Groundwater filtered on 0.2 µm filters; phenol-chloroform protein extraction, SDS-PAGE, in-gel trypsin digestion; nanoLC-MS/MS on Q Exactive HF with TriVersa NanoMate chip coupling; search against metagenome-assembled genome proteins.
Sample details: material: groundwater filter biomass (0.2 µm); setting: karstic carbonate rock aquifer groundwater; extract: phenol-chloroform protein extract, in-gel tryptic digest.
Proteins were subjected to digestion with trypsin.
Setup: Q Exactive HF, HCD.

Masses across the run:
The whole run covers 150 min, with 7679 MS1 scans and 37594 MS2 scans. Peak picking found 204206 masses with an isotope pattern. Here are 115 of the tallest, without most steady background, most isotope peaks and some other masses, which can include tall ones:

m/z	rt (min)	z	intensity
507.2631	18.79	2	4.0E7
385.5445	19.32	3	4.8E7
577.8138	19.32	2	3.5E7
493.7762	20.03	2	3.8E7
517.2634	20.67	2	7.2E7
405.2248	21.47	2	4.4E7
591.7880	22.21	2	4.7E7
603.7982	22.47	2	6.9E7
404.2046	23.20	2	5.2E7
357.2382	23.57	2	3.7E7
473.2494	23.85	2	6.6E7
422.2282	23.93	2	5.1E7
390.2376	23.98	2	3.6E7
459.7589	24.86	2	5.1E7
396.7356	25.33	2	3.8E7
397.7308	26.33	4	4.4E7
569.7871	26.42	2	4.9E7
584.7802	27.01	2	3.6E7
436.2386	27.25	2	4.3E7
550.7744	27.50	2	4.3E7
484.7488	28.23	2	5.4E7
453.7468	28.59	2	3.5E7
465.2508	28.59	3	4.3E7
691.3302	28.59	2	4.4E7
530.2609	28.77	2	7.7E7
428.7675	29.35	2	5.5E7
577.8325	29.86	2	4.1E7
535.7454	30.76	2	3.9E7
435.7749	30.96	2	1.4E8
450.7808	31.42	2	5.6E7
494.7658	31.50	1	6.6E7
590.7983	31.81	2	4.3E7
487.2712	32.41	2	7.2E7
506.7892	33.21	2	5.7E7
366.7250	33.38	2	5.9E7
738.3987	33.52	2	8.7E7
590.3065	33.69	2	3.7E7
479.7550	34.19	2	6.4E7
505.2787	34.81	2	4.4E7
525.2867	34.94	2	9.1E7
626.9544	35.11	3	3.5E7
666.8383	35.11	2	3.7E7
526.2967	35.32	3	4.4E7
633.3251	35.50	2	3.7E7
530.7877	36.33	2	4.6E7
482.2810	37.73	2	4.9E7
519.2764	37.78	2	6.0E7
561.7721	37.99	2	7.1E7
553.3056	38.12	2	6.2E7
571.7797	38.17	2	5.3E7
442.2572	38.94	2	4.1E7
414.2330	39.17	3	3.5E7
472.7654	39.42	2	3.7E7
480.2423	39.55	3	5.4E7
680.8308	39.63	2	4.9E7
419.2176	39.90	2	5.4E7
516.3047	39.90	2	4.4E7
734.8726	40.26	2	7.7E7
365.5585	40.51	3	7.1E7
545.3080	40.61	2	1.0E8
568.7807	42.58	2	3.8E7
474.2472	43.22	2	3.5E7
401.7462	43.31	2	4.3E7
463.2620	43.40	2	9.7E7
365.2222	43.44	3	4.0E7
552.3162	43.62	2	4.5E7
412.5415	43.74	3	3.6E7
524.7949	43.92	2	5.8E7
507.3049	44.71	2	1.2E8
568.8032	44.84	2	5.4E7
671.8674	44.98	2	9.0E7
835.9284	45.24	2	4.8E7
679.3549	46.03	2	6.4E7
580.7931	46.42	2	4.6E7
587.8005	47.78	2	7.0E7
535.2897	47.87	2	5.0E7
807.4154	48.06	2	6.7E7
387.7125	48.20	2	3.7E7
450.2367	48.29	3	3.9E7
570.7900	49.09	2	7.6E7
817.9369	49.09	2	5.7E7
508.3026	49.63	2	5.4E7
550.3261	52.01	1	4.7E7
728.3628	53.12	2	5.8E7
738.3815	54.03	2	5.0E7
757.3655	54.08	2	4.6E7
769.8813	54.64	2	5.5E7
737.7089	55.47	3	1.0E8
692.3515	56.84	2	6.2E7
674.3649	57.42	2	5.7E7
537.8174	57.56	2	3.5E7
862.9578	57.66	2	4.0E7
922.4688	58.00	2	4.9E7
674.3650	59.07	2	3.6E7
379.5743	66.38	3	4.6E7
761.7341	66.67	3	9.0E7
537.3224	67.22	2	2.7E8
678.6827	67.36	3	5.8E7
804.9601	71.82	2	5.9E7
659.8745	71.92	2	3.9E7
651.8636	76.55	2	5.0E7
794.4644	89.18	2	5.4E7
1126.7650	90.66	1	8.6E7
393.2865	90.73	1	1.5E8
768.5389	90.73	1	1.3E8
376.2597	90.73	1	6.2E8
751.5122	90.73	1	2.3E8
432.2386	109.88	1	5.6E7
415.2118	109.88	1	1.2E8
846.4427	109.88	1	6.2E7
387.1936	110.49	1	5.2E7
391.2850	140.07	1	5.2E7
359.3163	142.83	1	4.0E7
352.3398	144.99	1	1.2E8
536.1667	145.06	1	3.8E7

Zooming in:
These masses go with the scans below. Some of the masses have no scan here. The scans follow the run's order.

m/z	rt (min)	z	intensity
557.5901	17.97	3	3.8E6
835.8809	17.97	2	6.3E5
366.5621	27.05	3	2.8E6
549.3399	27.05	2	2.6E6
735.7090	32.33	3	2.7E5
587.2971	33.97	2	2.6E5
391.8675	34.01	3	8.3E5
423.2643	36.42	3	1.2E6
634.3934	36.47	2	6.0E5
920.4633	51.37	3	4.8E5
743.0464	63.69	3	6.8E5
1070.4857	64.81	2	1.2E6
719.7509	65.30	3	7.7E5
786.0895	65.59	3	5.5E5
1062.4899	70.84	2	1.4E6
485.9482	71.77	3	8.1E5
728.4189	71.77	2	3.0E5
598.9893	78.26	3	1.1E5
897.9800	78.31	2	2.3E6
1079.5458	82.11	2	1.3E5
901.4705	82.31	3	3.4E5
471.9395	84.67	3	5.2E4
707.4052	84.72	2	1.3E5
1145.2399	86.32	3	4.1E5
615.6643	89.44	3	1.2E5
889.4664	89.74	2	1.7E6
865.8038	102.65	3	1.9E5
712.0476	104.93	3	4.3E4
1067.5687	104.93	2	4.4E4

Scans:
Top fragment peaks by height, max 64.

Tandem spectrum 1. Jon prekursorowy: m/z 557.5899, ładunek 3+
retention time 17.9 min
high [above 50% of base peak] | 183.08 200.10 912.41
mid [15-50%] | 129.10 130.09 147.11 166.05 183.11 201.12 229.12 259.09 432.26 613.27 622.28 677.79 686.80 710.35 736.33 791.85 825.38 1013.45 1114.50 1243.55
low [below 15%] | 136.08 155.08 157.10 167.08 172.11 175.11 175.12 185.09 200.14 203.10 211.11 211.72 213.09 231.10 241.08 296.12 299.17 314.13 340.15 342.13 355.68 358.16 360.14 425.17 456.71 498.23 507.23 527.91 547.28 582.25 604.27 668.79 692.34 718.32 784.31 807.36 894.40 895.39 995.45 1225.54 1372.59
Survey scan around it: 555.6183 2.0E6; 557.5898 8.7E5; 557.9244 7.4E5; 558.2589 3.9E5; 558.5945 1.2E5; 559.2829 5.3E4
Rank 1: AQVEETTSDYDREK
Certainty: 99%
Interpreted peaks: 147.11 y1, 432.26 y3, 547.28 y4, 710.35 y5, 355.68 y5 2+, 825.38 y6, 912.41 y7, 456.71 y7 2+, 1013.45 y8, 507.23 y8 2+, 1114.50 y9, 1243.55 y10, 622.28 y10 2+, 1372.59 y11, 686.80 y11 2+, 736.33 y12 2+, 200.10 b2, 299.17 b3, 129.10 y1-H2O, 130.09 y1-NH3, 692.34 y5-H2O, 807.36 y6-H2O, 894.40 y7-H2O, 995.45 y8-H2O, 498.23 y8-H2O 2+, 1225.54 y10-H2O, 613.27 y10-H2O 2+, 677.79 y11-H2O 2+, 791.85 y13-NH3 2+, 183.08 b2-NH3, 172.11 a2, 175.11 TT-CO internal, 185.09 TT-H2O internal, 201.12 VE-CO internal, 203.10 TT internal, 211.11 VE-H2O internal, 213.09 ET-H2O internal, 229.12 VE internal, 231.10 ET internal, 241.08 EE-H2O internal, 259.09 EE internal, 340.15 VEE-H2O internal, 342.13 EET-H2O internal, 358.16 VEE internal, 360.14 EET internal, 136.08 imm Y

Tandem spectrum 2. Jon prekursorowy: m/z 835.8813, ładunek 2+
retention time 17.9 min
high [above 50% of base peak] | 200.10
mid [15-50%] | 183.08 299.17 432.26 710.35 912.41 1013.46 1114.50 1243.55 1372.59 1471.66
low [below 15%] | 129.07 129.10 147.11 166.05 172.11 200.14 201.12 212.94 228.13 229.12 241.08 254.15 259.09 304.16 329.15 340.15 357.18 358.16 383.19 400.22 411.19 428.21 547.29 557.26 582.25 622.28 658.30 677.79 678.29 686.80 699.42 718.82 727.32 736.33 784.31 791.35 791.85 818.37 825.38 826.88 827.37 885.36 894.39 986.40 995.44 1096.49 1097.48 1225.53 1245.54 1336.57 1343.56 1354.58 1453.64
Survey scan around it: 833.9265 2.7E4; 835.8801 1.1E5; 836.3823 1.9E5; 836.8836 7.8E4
The same neutral mass as scan 1, in a different charge state and at about the same time. Shared peaks include scan 1's y7, y8, y9, y10, y10 2+, y11, y11 2+ and y12 2+.
Rank 1: AQVEETTSDYDREK
Certainty: 99%
Interpreted peaks: 147.11 y1, 432.26 y3, 547.29 y4, 710.35 y5, 825.38 y6, 912.41 y7, 1013.46 y8, 1114.50 y9, 1243.55 y10, 622.28 y10 2+, 1372.59 y11, 686.80 y11 2+, 1471.66 y12, 736.33 y12 2+, 200.10 b2, 299.17 b3, 428.21 b4, 557.26 b5, 658.30 b6, 129.10 y1-H2O, 894.39 y7-H2O, 995.44 y8-H2O, 1096.49 y9-H2O, 1097.48 y9-NH3, 1225.53 y10-H2O, 1354.58 y11-H2O, 677.79 y11-H2O 2+, 1453.64 y12-H2O, 727.32 y12-H2O 2+, 791.35 y13-H2O 2+, 791.85 y13-NH3 2+, 183.08 b2-NH3, 411.19 b4-NH3, 172.11 a2, 400.22 a4, 826.88 precursor-H2O 2+, 827.37 precursor-NH3 2+, 200.14 QV-CO internal, 201.12 VE-CO internal, 228.13 QV internal, 229.12 VE internal, 241.08 EE-H2O internal, 259.09 EE internal, 340.15 VEE-H2O internal, 357.18 QVE internal, 358.16 VEE internal, 678.29 y11-H2O 2+ M+1

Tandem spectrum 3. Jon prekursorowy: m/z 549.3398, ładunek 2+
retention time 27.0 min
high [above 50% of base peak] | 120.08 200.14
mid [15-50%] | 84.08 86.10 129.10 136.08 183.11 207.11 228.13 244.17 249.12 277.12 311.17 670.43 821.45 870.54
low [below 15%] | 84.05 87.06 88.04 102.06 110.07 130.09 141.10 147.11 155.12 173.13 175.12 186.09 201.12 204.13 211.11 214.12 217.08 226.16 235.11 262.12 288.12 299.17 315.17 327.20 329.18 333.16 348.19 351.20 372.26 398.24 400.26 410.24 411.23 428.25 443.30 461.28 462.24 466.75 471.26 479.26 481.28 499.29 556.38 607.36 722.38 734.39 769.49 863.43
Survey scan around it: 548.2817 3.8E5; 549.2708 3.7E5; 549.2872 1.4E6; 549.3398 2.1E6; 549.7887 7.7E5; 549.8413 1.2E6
Rank 1: NLTVNIAKPK
Certainty: 99%
Interpreted peaks: 147.11 y1, 244.17 y2, 372.26 y3, 443.30 y4, 556.38 y5, 670.43 y6, 769.49 y7, 870.54 y8, 228.13 b2, 329.18 b3, 428.25 b4, 129.10 y1-H2O, 130.09 y1-NH3, 226.16 y2-H2O, 327.20 y6-NH3 2+, 211.11 b2-NH3, 311.17 b3-H2O, 410.24 b4-H2O, 411.23 b4-NH3, 87.06 a1, 200.14 a2, 400.26 a4, 173.13 TV-CO internal, 183.11 TV-H2O internal, 201.12 TV internal, 214.12 VN internal, 299.17 NIA internal, 315.17 TVN internal, 398.24 VNIA internal, 84.08 imm K-NH3, 86.10 imm L/I

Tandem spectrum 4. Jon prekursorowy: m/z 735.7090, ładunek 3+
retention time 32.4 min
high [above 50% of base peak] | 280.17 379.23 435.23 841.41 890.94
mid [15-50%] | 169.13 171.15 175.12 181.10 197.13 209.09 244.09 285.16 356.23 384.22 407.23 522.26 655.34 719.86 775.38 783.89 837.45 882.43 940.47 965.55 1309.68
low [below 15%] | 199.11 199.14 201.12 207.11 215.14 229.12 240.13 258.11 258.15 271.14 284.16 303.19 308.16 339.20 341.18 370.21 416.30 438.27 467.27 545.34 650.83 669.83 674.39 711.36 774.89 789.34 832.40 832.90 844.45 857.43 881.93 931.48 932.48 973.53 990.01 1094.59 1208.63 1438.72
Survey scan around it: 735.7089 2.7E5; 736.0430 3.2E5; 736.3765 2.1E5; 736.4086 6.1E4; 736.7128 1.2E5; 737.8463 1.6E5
Rank 1: EPVVVDQETNEKYEEIKR
Certainty: 99%
Interpreted peaks: 175.12 y1, 416.30 y3, 545.34 y4, 674.39 y5, 837.45 y6, 965.55 y7, 1094.59 y8, 1208.63 y9, 1309.68 y10, 655.34 y10 2+, 1438.72 y11, 719.86 y11 2+, 783.89 y12 2+, 841.41 y13 2+, 890.94 y14 2+, 940.47 y15 2+, 990.01 y16 2+, 774.89 y12-H2O 2+, 775.38 y12-NH3 2+, 832.40 y13-H2O 2+, 832.90 y13-NH3 2+, 881.93 y14-H2O 2+, 882.43 y14-NH3 2+, 209.09 b2-H2O, 308.16 b3-H2O, 407.23 b4-H2O, 199.11 a2, 169.13 PV-CO internal, 171.15 VV-CO internal, 197.13 PV internal, 199.14 VV internal, 240.13 EK-H2O internal, 244.09 DQ internal, 258.11 QE internal, 258.15 EK internal

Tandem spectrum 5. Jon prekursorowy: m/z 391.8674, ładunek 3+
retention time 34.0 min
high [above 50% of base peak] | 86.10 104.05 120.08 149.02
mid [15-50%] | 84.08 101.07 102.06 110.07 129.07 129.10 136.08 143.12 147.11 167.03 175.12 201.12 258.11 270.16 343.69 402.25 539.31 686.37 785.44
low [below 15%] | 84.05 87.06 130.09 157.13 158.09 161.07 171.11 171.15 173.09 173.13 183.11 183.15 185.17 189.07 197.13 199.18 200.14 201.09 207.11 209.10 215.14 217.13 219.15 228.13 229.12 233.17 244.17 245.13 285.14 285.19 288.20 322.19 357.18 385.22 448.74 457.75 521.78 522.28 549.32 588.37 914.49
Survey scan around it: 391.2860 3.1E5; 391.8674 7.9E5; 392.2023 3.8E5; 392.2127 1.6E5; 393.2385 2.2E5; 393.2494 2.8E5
Rank 1: MGAEVFHNLR
Certainty: 99%
Interpreted peaks: 175.12 y1, 288.20 y2, 402.25 y3, 539.31 y4, 270.16 y4 2+, 686.37 y5, 343.69 y5 2+, 785.44 y6, 914.49 y7, 457.75 y7 2+, 521.78 y9 2+, 189.07 b2, 158.09 y1-NH3, 385.22 y3-NH3, 522.28 y4-NH3, 448.74 y7-H2O 2+, 161.07 a2, 101.07 GA-CO internal, 129.07 GA internal, 173.09 AE-CO internal, 200.14 NL-CO internal, 201.09 AE internal, 201.12 EV-CO internal, 228.13 NL internal, 229.12 EV internal, 258.11 GAE internal, 285.14 FH internal, 357.18 GAEV internal, 84.05 imm E-H2O, 86.10 imm L/I, 87.06 imm N, 102.06 imm E, 104.05 imm M, 110.07 imm H, 120.08 imm F

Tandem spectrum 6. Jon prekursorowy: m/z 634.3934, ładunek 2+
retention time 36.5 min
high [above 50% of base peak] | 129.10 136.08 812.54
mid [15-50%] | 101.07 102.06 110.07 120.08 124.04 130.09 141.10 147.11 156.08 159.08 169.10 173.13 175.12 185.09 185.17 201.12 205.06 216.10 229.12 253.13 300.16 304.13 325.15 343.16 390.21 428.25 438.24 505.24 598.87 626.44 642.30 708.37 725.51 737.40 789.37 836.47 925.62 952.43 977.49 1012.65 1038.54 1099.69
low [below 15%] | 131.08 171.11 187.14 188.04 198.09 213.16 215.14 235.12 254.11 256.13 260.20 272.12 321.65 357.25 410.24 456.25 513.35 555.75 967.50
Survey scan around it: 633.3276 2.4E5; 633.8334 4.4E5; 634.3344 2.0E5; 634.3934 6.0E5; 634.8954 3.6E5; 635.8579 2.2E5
Rank 1: APSSISVIRPLK
Certainty: 99%
Interpreted peaks: 147.11 y1, 260.20 y2, 357.25 y3, 513.35 y4, 626.44 y5, 725.51 y6, 812.54 y7, 925.62 y8, 1012.65 y9, 1099.69 y10, 598.87 y11 2+, 169.10 b2, 256.13 b3, 343.16 b4, 456.25 b5, 129.10 y1-H2O, 130.09 y1-NH3, 325.15 b4-H2O, 438.24 b5-H2O, 141.10 a2, 428.25 a5, 254.11 PSS-H2O internal, 272.12 PSS internal

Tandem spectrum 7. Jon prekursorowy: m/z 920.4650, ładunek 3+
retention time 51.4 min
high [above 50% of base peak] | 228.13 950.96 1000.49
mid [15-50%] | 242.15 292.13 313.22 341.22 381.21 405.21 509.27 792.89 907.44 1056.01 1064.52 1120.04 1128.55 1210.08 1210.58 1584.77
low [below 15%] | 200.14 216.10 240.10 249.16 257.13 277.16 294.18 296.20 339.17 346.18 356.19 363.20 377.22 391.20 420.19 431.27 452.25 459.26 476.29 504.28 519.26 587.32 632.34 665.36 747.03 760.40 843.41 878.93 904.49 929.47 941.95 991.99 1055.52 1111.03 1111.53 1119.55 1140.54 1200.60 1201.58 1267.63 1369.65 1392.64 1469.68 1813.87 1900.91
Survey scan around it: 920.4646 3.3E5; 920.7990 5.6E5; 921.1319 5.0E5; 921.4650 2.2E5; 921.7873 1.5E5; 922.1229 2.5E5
Rank 1: not identified

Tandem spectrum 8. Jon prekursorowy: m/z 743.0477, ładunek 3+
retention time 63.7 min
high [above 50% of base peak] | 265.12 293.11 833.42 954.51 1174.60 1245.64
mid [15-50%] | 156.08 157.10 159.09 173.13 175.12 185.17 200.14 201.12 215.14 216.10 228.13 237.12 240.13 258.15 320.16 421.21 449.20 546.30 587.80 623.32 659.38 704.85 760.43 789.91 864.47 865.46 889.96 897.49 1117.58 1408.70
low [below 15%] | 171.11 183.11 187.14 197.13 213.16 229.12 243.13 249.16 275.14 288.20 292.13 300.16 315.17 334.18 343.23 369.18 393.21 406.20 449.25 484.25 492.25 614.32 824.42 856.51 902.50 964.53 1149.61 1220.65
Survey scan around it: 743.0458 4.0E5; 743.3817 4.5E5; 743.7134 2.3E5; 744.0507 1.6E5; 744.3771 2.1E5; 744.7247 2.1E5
Rank 1: GVYEISGLYAGYGHTLGNSLR
Certainty: 99%
Interpreted peaks: 175.12 y1, 288.20 y2, 546.30 y5, 659.38 y6, 760.43 y7, 897.49 y8, 449.25 y8 2+, 954.51 y9, 1117.58 y10, 1174.60 y11, 587.80 y11 2+, 1245.64 y12, 623.32 y12 2+, 1408.70 y13, 704.85 y13 2+, 789.91 y15 2+, 833.42 y16 2+, 889.96 y17 2+, 157.10 b2, 320.16 b3, 449.20 b4, 614.32 y12-H2O 2+, 824.42 y16-H2O 2+, 421.21 a4, 171.11 GL internal, 173.13 IS-CO internal, 183.11 IS-H2O internal, 187.14 TL-CO internal, 197.13 TL-H2O internal, 201.12 IS internal, 215.14 TL internal, 240.13 ISG-H2O internal, 243.13 EI internal, 258.15 ISG internal, 265.12 YE-CO internal, 292.13 YAG internal, 293.11 YE internal, 315.17 NSL internal, 334.18 GLY internal, 406.20 YEI internal

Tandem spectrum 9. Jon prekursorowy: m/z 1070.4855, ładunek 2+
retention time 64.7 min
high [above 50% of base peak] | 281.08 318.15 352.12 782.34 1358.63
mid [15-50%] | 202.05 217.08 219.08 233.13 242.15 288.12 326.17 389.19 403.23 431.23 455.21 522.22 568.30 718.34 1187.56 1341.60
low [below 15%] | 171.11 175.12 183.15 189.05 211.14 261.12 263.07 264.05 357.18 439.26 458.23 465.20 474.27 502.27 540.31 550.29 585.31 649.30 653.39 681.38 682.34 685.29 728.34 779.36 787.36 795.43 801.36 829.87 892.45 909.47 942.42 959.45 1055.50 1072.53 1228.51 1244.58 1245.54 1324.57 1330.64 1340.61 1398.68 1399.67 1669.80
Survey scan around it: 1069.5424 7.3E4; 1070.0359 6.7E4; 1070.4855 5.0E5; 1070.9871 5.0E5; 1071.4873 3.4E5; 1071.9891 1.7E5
Rank 1: LPLDELNNYDGNPYGLAM(+15.99)D
Certainty: 99%
Interpreted peaks: 281.08 y2, 352.12 y3, 465.20 y4, 522.22 y5, 685.29 y6, 782.34 y7, 211.14 b2, 439.26 b4, 568.30 b5, 681.38 b6, 795.43 b7, 909.47 b8, 1072.53 b9, 1187.56 b10, 1244.58 b11, 1358.63 b12, 217.08 y2-CH4SO, 263.07 y2-H2O, 288.12 y3-CH4SO, 458.23 y5-CH4SO, 718.34 y7-CH4SO, 550.29 b5-H2O, 892.45 b8-NH3, 1055.50 b9-NH3, 1340.61 b12-H2O, 1341.60 b12-NH3, 183.15 a2, 540.31 a5, 653.39 a6, 1330.64 a12, 171.11 GL internal, 219.08 AM(+15.99) internal, 233.13 PY-CO internal, 242.15 GLA internal, 261.12 PY internal, 318.15 PYG internal, 326.17 PLD internal, 357.18 ELN internal, 389.19 GLAM(+15.99) internal, 431.23 PYGL internal, 455.21 PLDE internal, 502.27 PYGLA internal, 649.30 PYGLAM(+15.99) internal, 682.34 PLDELN internal

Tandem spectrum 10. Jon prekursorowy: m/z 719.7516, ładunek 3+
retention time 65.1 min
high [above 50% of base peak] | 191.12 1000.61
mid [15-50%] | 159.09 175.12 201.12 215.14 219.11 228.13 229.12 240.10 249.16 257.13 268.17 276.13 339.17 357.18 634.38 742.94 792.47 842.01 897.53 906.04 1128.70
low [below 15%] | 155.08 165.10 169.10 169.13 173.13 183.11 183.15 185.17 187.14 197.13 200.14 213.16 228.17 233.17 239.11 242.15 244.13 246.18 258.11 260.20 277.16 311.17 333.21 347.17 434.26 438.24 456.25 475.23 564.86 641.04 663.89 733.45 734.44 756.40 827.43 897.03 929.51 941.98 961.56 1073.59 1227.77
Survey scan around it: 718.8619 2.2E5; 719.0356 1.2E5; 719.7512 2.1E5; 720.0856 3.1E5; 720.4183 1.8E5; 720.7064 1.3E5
Rank 1: VFENVVNQVKPAVVSITSVK
Certainty: 90%
Interpreted peaks: 246.18 y2, 333.21 y3, 434.26 y4, 634.38 y6, 733.45 y7, 1000.61 y10, 1128.70 y11, 564.86 y11 2+, 1227.77 y12, 228.17 y2-H2O, 268.17 PAV internal

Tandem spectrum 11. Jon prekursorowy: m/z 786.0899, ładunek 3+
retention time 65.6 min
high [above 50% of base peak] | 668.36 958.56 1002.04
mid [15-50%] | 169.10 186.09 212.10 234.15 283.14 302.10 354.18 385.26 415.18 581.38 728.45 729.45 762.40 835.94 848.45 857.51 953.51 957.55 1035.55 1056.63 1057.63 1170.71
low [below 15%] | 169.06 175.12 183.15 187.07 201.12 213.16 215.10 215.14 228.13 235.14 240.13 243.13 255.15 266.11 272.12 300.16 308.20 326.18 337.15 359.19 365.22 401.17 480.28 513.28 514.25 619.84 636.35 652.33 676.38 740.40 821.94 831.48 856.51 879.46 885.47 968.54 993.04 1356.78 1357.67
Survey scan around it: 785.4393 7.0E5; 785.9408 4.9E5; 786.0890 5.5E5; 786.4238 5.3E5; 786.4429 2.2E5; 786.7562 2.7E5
Rank 1: ANPAPPIGPALGQHGVNIGDFVSK
Certainty: 90%
Interpreted peaks: 234.15 y2, 480.28 y4, 652.33 y6, 879.46 y8, 1035.55 y10, 848.45 y17 2+, 953.51 y19 2+, 1002.04 y20 2+, 186.09 b2, 283.14 b3, 354.18 b4, 762.40 y15-H2O 2+, 993.04 y20-H2O 2+, 169.06 b2-NH3, 266.11 b3-NH3, 337.15 b4-NH3, 255.15 a3, 326.18 a4, 308.20 PPI internal, 365.22 PPIG internal

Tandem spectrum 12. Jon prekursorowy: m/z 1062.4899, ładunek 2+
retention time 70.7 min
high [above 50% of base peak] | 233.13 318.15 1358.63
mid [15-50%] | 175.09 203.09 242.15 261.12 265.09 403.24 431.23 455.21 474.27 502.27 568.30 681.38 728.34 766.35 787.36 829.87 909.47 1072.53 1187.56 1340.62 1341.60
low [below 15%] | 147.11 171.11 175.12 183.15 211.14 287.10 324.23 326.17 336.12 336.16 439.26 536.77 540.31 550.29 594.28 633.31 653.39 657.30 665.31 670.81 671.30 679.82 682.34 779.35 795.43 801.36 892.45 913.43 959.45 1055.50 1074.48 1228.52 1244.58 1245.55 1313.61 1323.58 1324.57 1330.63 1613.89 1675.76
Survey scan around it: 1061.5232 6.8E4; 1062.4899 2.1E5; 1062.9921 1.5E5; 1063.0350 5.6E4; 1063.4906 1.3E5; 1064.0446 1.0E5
Against scan 9, this peptide measures about 15.99 Da lighter. Recurring here: that scan's b5, b6, b7, b8, b9, b10, b11 and b12. Moved by the same mass: scan 9's y2 to 265.09, y3 to 336.12, y7 to 766.35.
Rank 1: LPLDELNNYDGNPYGLAMD
Certainty: 98%
Interpreted peaks: 265.09 y2, 336.12 y3, 766.35 y7, 211.14 b2, 324.23 b3, 439.26 b4, 568.30 b5, 681.38 b6, 795.43 b7, 909.47 b8, 1072.53 b9, 1187.56 b10, 1244.58 b11, 1358.63 b12, 1675.76 b15, 550.29 b5-H2O, 892.45 b8-NH3, 1055.50 b9-NH3, 1340.62 b12-H2O, 1341.60 b12-NH3, 183.15 a2, 540.31 a5, 653.39 a6, 1330.63 a12, 171.11 GL internal, 175.09 AM-CO internal, 203.09 AM internal, 233.13 PY-CO internal, 242.15 GLA internal, 261.12 PY internal, 287.10 DGN internal, 318.15 PYG internal, 326.17 PLD internal, 431.23 PYGL internal, 455.21 PLDE internal, 502.27 PYGLA internal, 633.31 PYGLAM internal, 682.34 PLDELN internal

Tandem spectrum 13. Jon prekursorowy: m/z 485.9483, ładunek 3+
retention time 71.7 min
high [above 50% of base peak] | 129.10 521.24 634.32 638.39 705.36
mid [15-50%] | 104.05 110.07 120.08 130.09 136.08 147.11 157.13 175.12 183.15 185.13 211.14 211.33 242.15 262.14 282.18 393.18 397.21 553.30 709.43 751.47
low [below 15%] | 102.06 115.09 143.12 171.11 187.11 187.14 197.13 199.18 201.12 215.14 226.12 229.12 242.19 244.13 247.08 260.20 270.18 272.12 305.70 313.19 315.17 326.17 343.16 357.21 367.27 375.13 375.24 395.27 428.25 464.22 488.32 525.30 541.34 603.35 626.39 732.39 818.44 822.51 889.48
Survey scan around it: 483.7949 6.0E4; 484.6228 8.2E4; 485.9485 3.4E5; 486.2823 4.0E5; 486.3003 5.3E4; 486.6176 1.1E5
Rank 1: IKDPLAIALGAMDK
Certainty: 99%
Interpreted peaks: 147.11 y1, 262.14 y2, 393.18 y3, 464.22 y4, 521.24 y5, 634.32 y6, 705.36 y7, 818.44 y8, 889.48 y9, 242.19 b2, 357.21 b3, 638.39 b6, 751.47 b7, 822.51 b8, 129.10 y1-H2O, 130.09 y1-NH3, 244.13 y2-H2O, 143.12 LG-CO internal, 157.13 LA-CO internal, 171.11 LG internal, 183.15 PL-CO internal, 185.13 LA internal, 211.14 PL internal, 242.15 ALG internal, 247.08 MD internal, 282.18 PLA internal, 313.19 ALGA internal, 326.17 DPL internal, 375.13 GAMD internal, 395.27 PLAI internal, 397.21 DPLA internal, 104.05 imm M

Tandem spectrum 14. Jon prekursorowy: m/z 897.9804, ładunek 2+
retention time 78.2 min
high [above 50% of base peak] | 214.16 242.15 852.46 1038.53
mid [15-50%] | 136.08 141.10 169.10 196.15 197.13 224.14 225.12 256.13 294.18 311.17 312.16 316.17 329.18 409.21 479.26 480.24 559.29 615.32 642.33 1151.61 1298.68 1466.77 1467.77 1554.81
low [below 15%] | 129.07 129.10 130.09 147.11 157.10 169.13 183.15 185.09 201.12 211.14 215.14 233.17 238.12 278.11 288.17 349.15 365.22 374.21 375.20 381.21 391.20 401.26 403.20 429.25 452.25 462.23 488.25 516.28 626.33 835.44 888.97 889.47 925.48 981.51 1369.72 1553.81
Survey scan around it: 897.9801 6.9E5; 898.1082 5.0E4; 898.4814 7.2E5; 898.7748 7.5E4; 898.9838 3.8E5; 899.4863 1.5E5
Rank 1: QLSPAFLGEPIYNAFK
Certainty: 99%
Interpreted peaks: 147.11 y1, 294.18 y2, 365.22 y3, 479.26 y4, 642.33 y5, 852.46 y7, 981.51 y8, 1038.53 y9, 1151.61 y10, 1298.68 y11, 1369.72 y12, 1466.77 y13, 1553.81 y14, 242.15 b2, 329.18 b3, 129.10 y1-H2O, 130.09 y1-NH3, 462.23 y4-NH3, 835.44 y7-NH3, 224.14 b2-H2O, 225.12 b2-NH3, 311.17 b3-H2O, 312.16 b3-NH3, 409.21 b4-NH3, 480.24 b5-NH3, 626.33 b6-H2O, 925.48 b9-H2O, 214.16 a2, 888.97 precursor-H2O 2+, 889.47 precursor-NH3 2+, 141.10 PA-CO internal, 157.10 SP-CO internal, 169.10 PA internal, 183.15 PI-CO internal, 185.09 SP internal, 201.12 LS internal, 211.14 PI internal, 238.12 SPA-H2O internal, 256.13 SPA internal, 278.11 YN internal, 316.17 PAF internal, 349.15 YNA internal, 374.21 PIY internal, 391.20 IYN internal, 403.20 SPAF internal, 429.25 PAFL internal, 488.25 PIYN internal, 559.29 PIYNA internal, 615.32 PAFLGE internal, 136.08 imm Y, 1467.77 y13 M+1, 1554.81 y14 M+1

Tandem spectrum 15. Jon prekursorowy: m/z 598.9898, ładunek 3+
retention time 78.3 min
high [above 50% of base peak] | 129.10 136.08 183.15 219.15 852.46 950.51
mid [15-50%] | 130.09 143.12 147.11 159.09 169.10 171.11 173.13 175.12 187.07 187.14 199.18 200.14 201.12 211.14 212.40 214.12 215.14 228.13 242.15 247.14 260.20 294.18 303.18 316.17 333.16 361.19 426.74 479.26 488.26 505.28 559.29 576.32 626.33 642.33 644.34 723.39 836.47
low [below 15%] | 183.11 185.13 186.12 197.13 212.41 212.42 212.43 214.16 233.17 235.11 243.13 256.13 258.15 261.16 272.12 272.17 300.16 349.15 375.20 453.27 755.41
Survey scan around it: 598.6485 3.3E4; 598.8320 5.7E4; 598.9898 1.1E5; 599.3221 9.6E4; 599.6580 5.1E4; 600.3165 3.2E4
The same neutral mass as scan 14, in a different charge state and at about the same time. Shared peaks include that scan's b2, y1, y2, y4, y5 and y7.
Rank 1: QLSPAFLGEPIYNAFK
Certainty: 99%
Interpreted peaks: 147.11 y1, 294.18 y2, 183.11 y3 2+, 479.26 y4, 642.33 y5, 755.41 y6, 852.46 y7, 426.74 y7 2+, 242.15 b2, 644.34 b6, 129.10 y1-H2O, 130.09 y1-NH3, 626.33 b6-H2O, 214.16 a2, 256.13 SPA internal, 300.16 LGE internal, 316.17 PAF internal, 333.16 NAF internal, 349.15 YNA internal, 559.29 PIYNA internal, 136.08 imm Y

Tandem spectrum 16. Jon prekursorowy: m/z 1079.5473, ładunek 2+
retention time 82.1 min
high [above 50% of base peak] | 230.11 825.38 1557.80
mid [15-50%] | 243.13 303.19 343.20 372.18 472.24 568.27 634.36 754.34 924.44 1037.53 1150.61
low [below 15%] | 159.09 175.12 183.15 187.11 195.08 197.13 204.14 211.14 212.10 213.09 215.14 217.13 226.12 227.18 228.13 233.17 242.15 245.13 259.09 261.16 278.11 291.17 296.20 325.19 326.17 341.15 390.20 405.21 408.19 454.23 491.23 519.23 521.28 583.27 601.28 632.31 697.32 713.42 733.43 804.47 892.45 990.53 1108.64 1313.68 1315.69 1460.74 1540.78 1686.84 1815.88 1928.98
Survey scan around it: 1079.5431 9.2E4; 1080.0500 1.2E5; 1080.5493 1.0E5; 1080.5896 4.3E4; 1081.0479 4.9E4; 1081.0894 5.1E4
Rank 1: TQLEEPFYLLVAGEYNSGK
Certainty: 99%
Interpreted peaks: 204.14 y2, 291.17 y3, 405.21 y4, 568.27 y5, 697.32 y6, 754.34 y7, 825.38 y8, 924.44 y9, 1037.53 y10, 1150.61 y11, 1313.68 y12, 1460.74 y13, 1557.80 y14, 1686.84 y15, 1815.88 y16, 1928.98 y17, 230.11 b2, 343.20 b3, 472.24 b4, 601.28 b5, 187.11 y2-NH3, 1540.78 y14-NH3, 212.10 b2-H2O, 213.09 b2-NH3, 325.19 b3-H2O, 326.17 b3-NH3, 454.23 b4-H2O, 583.27 b5-H2O, 1315.69 b11-H2O, 215.14 LE-CO internal, 217.13 PF-CO internal, 227.18 LL internal, 228.13 VAG internal, 242.15 QL internal, 243.13 LE internal, 245.13 PF internal, 259.09 EE internal, 278.11 YN internal, 372.18 LEE internal, 408.19 PFY internal, 521.28 PFYL internal, 634.36 PFYLL internal, 733.43 PFYLLV internal

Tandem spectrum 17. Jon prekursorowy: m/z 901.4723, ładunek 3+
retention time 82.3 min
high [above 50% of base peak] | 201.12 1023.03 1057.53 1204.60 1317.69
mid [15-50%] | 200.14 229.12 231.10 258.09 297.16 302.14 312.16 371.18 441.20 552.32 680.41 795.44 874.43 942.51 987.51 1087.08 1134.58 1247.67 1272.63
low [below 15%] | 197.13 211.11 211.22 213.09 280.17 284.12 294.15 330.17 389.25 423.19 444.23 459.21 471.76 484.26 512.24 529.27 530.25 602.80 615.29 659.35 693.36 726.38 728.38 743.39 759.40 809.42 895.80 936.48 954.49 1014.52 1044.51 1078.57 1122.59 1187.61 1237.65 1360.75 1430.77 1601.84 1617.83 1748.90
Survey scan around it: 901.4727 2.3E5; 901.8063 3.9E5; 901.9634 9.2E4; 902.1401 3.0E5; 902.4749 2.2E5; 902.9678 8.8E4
Rank 1: DSNVLDKVALVYGQM(+15.99)NEPPGNRLR picked at isotope +1
Certainty: 20%
Could also be: DSNVLDKVALVYGQMNEPP(+15.99)GNRLR picked at isotope +1 10%
Too few site-determining ions to place the modification firmly.
Interpreted peaks, taking the likeliest candidate: 1087.08 y19 2+, 529.27 b5, 942.51 b9, 471.76 b9 2+, 1078.57 y19-NH3 2+, 512.24 b5-NH3, 743.39 b14-NH3 2+

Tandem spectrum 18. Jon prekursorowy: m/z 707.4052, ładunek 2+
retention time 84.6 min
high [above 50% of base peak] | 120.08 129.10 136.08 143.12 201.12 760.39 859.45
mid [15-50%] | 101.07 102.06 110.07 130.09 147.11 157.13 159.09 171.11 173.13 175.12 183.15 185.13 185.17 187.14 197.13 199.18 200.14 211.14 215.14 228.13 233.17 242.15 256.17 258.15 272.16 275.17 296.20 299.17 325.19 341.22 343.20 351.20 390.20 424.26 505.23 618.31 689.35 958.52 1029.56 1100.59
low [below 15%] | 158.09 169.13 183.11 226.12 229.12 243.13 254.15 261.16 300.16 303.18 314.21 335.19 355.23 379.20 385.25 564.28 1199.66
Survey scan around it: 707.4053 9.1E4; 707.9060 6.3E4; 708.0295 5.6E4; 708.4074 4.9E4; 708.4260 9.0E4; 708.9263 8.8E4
Rank 1: LSIAAVVAALDDQK
Certainty: 99%
Interpreted peaks: 147.11 y1, 275.17 y2, 390.20 y3, 505.23 y4, 618.31 y5, 689.35 y6, 760.39 y7, 859.45 y8, 958.52 y9, 1029.56 y10, 1100.59 y11, 201.12 b2, 314.21 b3, 385.25 b4, 129.10 y1-H2O, 130.09 y1-NH3, 258.15 y2-NH3, 183.11 b2-H2O, 296.20 b3-H2O, 173.13 a2, 242.15 AAV internal, 254.15 SIA-H2O internal, 256.17 IAA internal, 272.16 SIA internal, 300.16 ALD internal, 341.22 AAVV internal, 343.20 SIAA internal, 355.23 IAAV internal, 101.07 imm Q

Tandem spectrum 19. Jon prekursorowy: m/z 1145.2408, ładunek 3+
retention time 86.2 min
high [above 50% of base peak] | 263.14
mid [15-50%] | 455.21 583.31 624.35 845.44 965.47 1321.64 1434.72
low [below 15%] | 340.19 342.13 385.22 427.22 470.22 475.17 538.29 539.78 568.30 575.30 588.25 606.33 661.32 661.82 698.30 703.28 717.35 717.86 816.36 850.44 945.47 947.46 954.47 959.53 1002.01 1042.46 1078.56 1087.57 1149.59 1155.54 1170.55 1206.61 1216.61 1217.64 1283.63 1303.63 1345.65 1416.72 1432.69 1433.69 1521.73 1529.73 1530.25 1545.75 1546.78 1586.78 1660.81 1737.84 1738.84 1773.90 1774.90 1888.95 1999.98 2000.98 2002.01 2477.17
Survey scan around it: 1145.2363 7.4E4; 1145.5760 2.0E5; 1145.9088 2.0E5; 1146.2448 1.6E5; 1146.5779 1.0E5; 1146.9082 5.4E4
Rank 1: unassigned

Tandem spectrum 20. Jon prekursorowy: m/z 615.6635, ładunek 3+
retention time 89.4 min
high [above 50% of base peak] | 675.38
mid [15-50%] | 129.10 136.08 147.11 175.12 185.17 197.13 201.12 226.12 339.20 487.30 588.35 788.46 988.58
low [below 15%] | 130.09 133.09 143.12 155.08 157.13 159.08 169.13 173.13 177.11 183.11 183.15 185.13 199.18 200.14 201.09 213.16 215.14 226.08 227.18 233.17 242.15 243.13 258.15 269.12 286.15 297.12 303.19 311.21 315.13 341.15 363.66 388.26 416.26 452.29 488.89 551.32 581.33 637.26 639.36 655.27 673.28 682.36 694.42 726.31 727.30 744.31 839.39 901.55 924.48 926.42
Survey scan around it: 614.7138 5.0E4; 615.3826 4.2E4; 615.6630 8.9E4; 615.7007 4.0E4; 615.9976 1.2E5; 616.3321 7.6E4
Rank 1: ENAEQTAISLISTAIQR
Certainty: 99%
Interpreted peaks: 175.12 y1, 416.26 y3, 487.30 y4, 588.35 y5, 675.38 y6, 788.46 y7, 901.55 y8, 988.58 y9, 315.13 b3, 673.28 b6, 744.31 b7, 286.15 y2-NH3, 226.08 b2-H2O, 297.12 b3-H2O, 655.27 b6-H2O, 726.31 b7-H2O, 727.30 b7-NH3, 839.39 b8-H2O, 926.42 b9-H2O, 157.13 AI-CO internal, 173.13 IS-CO internal, 183.11 IS-H2O internal, 185.13 AI internal, 199.18 LI-CO internal, 201.09 AE internal, 201.12 IS internal, 227.18 LI internal, 242.15 IQ internal

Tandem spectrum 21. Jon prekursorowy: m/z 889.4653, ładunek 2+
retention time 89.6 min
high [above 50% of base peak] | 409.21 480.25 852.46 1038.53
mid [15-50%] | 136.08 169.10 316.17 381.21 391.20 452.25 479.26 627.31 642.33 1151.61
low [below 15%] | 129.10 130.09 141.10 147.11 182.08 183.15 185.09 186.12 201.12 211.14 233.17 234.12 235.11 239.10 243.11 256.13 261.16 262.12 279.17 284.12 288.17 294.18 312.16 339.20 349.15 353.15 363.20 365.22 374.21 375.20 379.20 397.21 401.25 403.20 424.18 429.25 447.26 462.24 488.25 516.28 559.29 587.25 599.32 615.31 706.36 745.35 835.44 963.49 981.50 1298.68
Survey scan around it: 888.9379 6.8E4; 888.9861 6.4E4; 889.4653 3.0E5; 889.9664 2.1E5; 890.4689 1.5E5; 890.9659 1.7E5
Compared with scan 14, this peptide measures about 17.03 Da lighter. The peaks in common include that scan's y3, y4, y5, y7, y8, y9, y10 and y11. Shifted by that mass: scan 14's b3 to 312.16.
Rank 1: (-17.03)-QLSPAFLGEPIYNAFK
Certainty: 99%
Interpreted peaks: 147.11 y1, 294.18 y2, 365.22 y3, 479.26 y4, 642.33 y5, 852.46 y7, 981.50 y8, 1038.53 y9, 1151.61 y10, 1298.68 y11, 312.16 b3, 409.21 b4, 480.25 b5, 627.31 b6, 129.10 y1-H2O, 130.09 y1-NH3, 835.44 y7-NH3, 963.49 y8-H2O, 391.20 b4-H2O, 462.24 b5-H2O, 381.21 a4, 452.25 a5, 599.32 a6, 141.10 PA-CO internal, 169.10 PA internal, 183.15 PI-CO internal, 185.09 SP internal, 201.12 LS internal, 211.14 PI internal, 233.17 FL-CO internal, 256.13 SPA internal, 261.16 FL internal, 284.12 GEP internal, 316.17 PAF internal, 349.15 YNA internal, 374.21 PIY internal, 397.21 LGEP internal, 403.20 SPAF internal, 429.25 PAFL internal, 488.25 PIYN internal, 559.29 PIYNA internal, 615.31 PAFLGE internal, 706.36 PIYNAF internal, 136.08 imm Y

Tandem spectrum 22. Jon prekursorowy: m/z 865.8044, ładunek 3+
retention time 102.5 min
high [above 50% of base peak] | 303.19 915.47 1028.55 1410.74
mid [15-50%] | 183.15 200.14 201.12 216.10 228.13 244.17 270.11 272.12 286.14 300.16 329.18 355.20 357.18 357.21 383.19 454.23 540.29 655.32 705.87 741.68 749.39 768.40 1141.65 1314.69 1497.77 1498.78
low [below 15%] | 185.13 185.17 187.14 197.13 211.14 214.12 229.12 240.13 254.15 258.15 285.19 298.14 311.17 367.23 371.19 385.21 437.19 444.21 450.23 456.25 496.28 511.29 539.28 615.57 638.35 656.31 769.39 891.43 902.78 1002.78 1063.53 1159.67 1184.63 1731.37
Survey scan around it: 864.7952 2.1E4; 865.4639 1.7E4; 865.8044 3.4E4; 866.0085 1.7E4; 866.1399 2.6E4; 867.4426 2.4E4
Rank 1: VGDLASILTNLSPGDILFIDEVHR picked at isotope +1
Certainty: 90%
Interpreted peaks: 540.29 y4, 655.32 y5, 768.40 y6, 915.47 y7, 1028.55 y8, 1141.65 y9, 1410.74 y12, 705.87 y12 2+, 1497.77 y13, 749.39 y13 2+, 272.12 b3, 385.21 b4, 456.25 b5, 638.35 b7-H2O, 357.21 a4, 185.13 LA internal, 200.14 NL-CO internal, 201.12 SI internal, 216.10 TN internal, 228.13 NL internal, 229.12 DL internal, 270.11 PGD internal, 286.14 GDL internal, 300.16 DLA internal, 311.17 LTN-H2O internal, 329.18 LTN internal, 355.20 LSPG internal, 357.18 GDLA internal, 383.19 PGDI internal, 496.28 PGDIL internal, 1498.78 y13 M+1

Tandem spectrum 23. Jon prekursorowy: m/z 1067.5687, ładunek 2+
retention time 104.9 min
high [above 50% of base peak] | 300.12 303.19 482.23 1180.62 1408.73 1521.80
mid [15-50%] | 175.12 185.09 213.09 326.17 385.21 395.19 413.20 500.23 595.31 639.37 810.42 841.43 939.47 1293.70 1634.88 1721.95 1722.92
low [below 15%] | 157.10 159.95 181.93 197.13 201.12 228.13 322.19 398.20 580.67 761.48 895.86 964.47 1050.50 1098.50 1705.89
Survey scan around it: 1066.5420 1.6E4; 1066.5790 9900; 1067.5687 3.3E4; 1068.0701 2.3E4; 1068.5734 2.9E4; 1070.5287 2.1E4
Rank 1: SPDLSILDLIQEGNFGLFR
Certainty: 99%
Interpreted peaks: 175.12 y1, 322.19 y2, 639.37 y5, 810.42 y7, 939.47 y8, 1180.62 y10, 1293.70 y11, 1408.73 y12, 1521.80 y13, 1634.88 y14, 1721.95 y15, 185.09 b2, 300.12 b3, 413.20 b4, 500.23 b5, 841.43 b8, 1050.50 y9-NH3, 395.19 b4-H2O, 482.23 b5-H2O, 595.31 b6-H2O, 157.10 a2, 385.21 a4, 201.12 LS internal, 213.09 PD internal, 326.17 PDL internal

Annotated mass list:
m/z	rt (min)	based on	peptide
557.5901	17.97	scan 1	AQVEETTSDYDREK
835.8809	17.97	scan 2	AQVEETTSDYDREK
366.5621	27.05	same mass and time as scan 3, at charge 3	NLTVNIAKPK
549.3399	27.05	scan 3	NLTVNIAKPK
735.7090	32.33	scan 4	EPVVVDQETNEKYEEIKR
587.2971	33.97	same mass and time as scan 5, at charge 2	MGAEVFHNLR
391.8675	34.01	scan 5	MGAEVFHNLR
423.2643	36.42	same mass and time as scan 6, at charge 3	APSSISVIRPLK
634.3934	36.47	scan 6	APSSISVIRPLK
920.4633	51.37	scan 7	unknown
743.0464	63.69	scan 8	GVYEISGLYAGYGHTLGNSLR
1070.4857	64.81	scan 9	LPLDELNNYDGNPYGLAM(+15.99)D
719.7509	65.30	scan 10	VFENVVNQVKPAVVSITSVK
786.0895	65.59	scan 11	ANPAPPIGPALGQHGVNIGDFVSK
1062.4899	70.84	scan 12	LPLDELNNYDGNPYGLAMD
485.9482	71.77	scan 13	IKDPLAIALGAMDK
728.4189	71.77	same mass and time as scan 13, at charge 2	IKDPLAIALGAMDK
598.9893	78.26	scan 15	QLSPAFLGEPIYNAFK
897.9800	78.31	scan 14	QLSPAFLGEPIYNAFK
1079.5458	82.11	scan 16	TQLEEPFYLLVAGEYNSGK
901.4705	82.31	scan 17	DSNVLDKVALVYGQM(+15.99)NEPPGNRLR picked at isotope +1 (only a guess)
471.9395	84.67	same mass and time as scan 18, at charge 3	LSIAAVVAALDDQK
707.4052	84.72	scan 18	LSIAAVVAALDDQK
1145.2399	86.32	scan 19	unknown
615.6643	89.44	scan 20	ENAEQTAISLISTAIQR
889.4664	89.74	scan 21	(-17.03)-QLSPAFLGEPIYNAFK
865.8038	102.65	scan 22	VGDLASILTNLSPGDILFIDEVHR picked at isotope +1
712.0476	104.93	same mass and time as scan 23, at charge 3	SPDLSILDLIQEGNFGLFR
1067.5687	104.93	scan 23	SPDLSILDLIQEGNFGLFR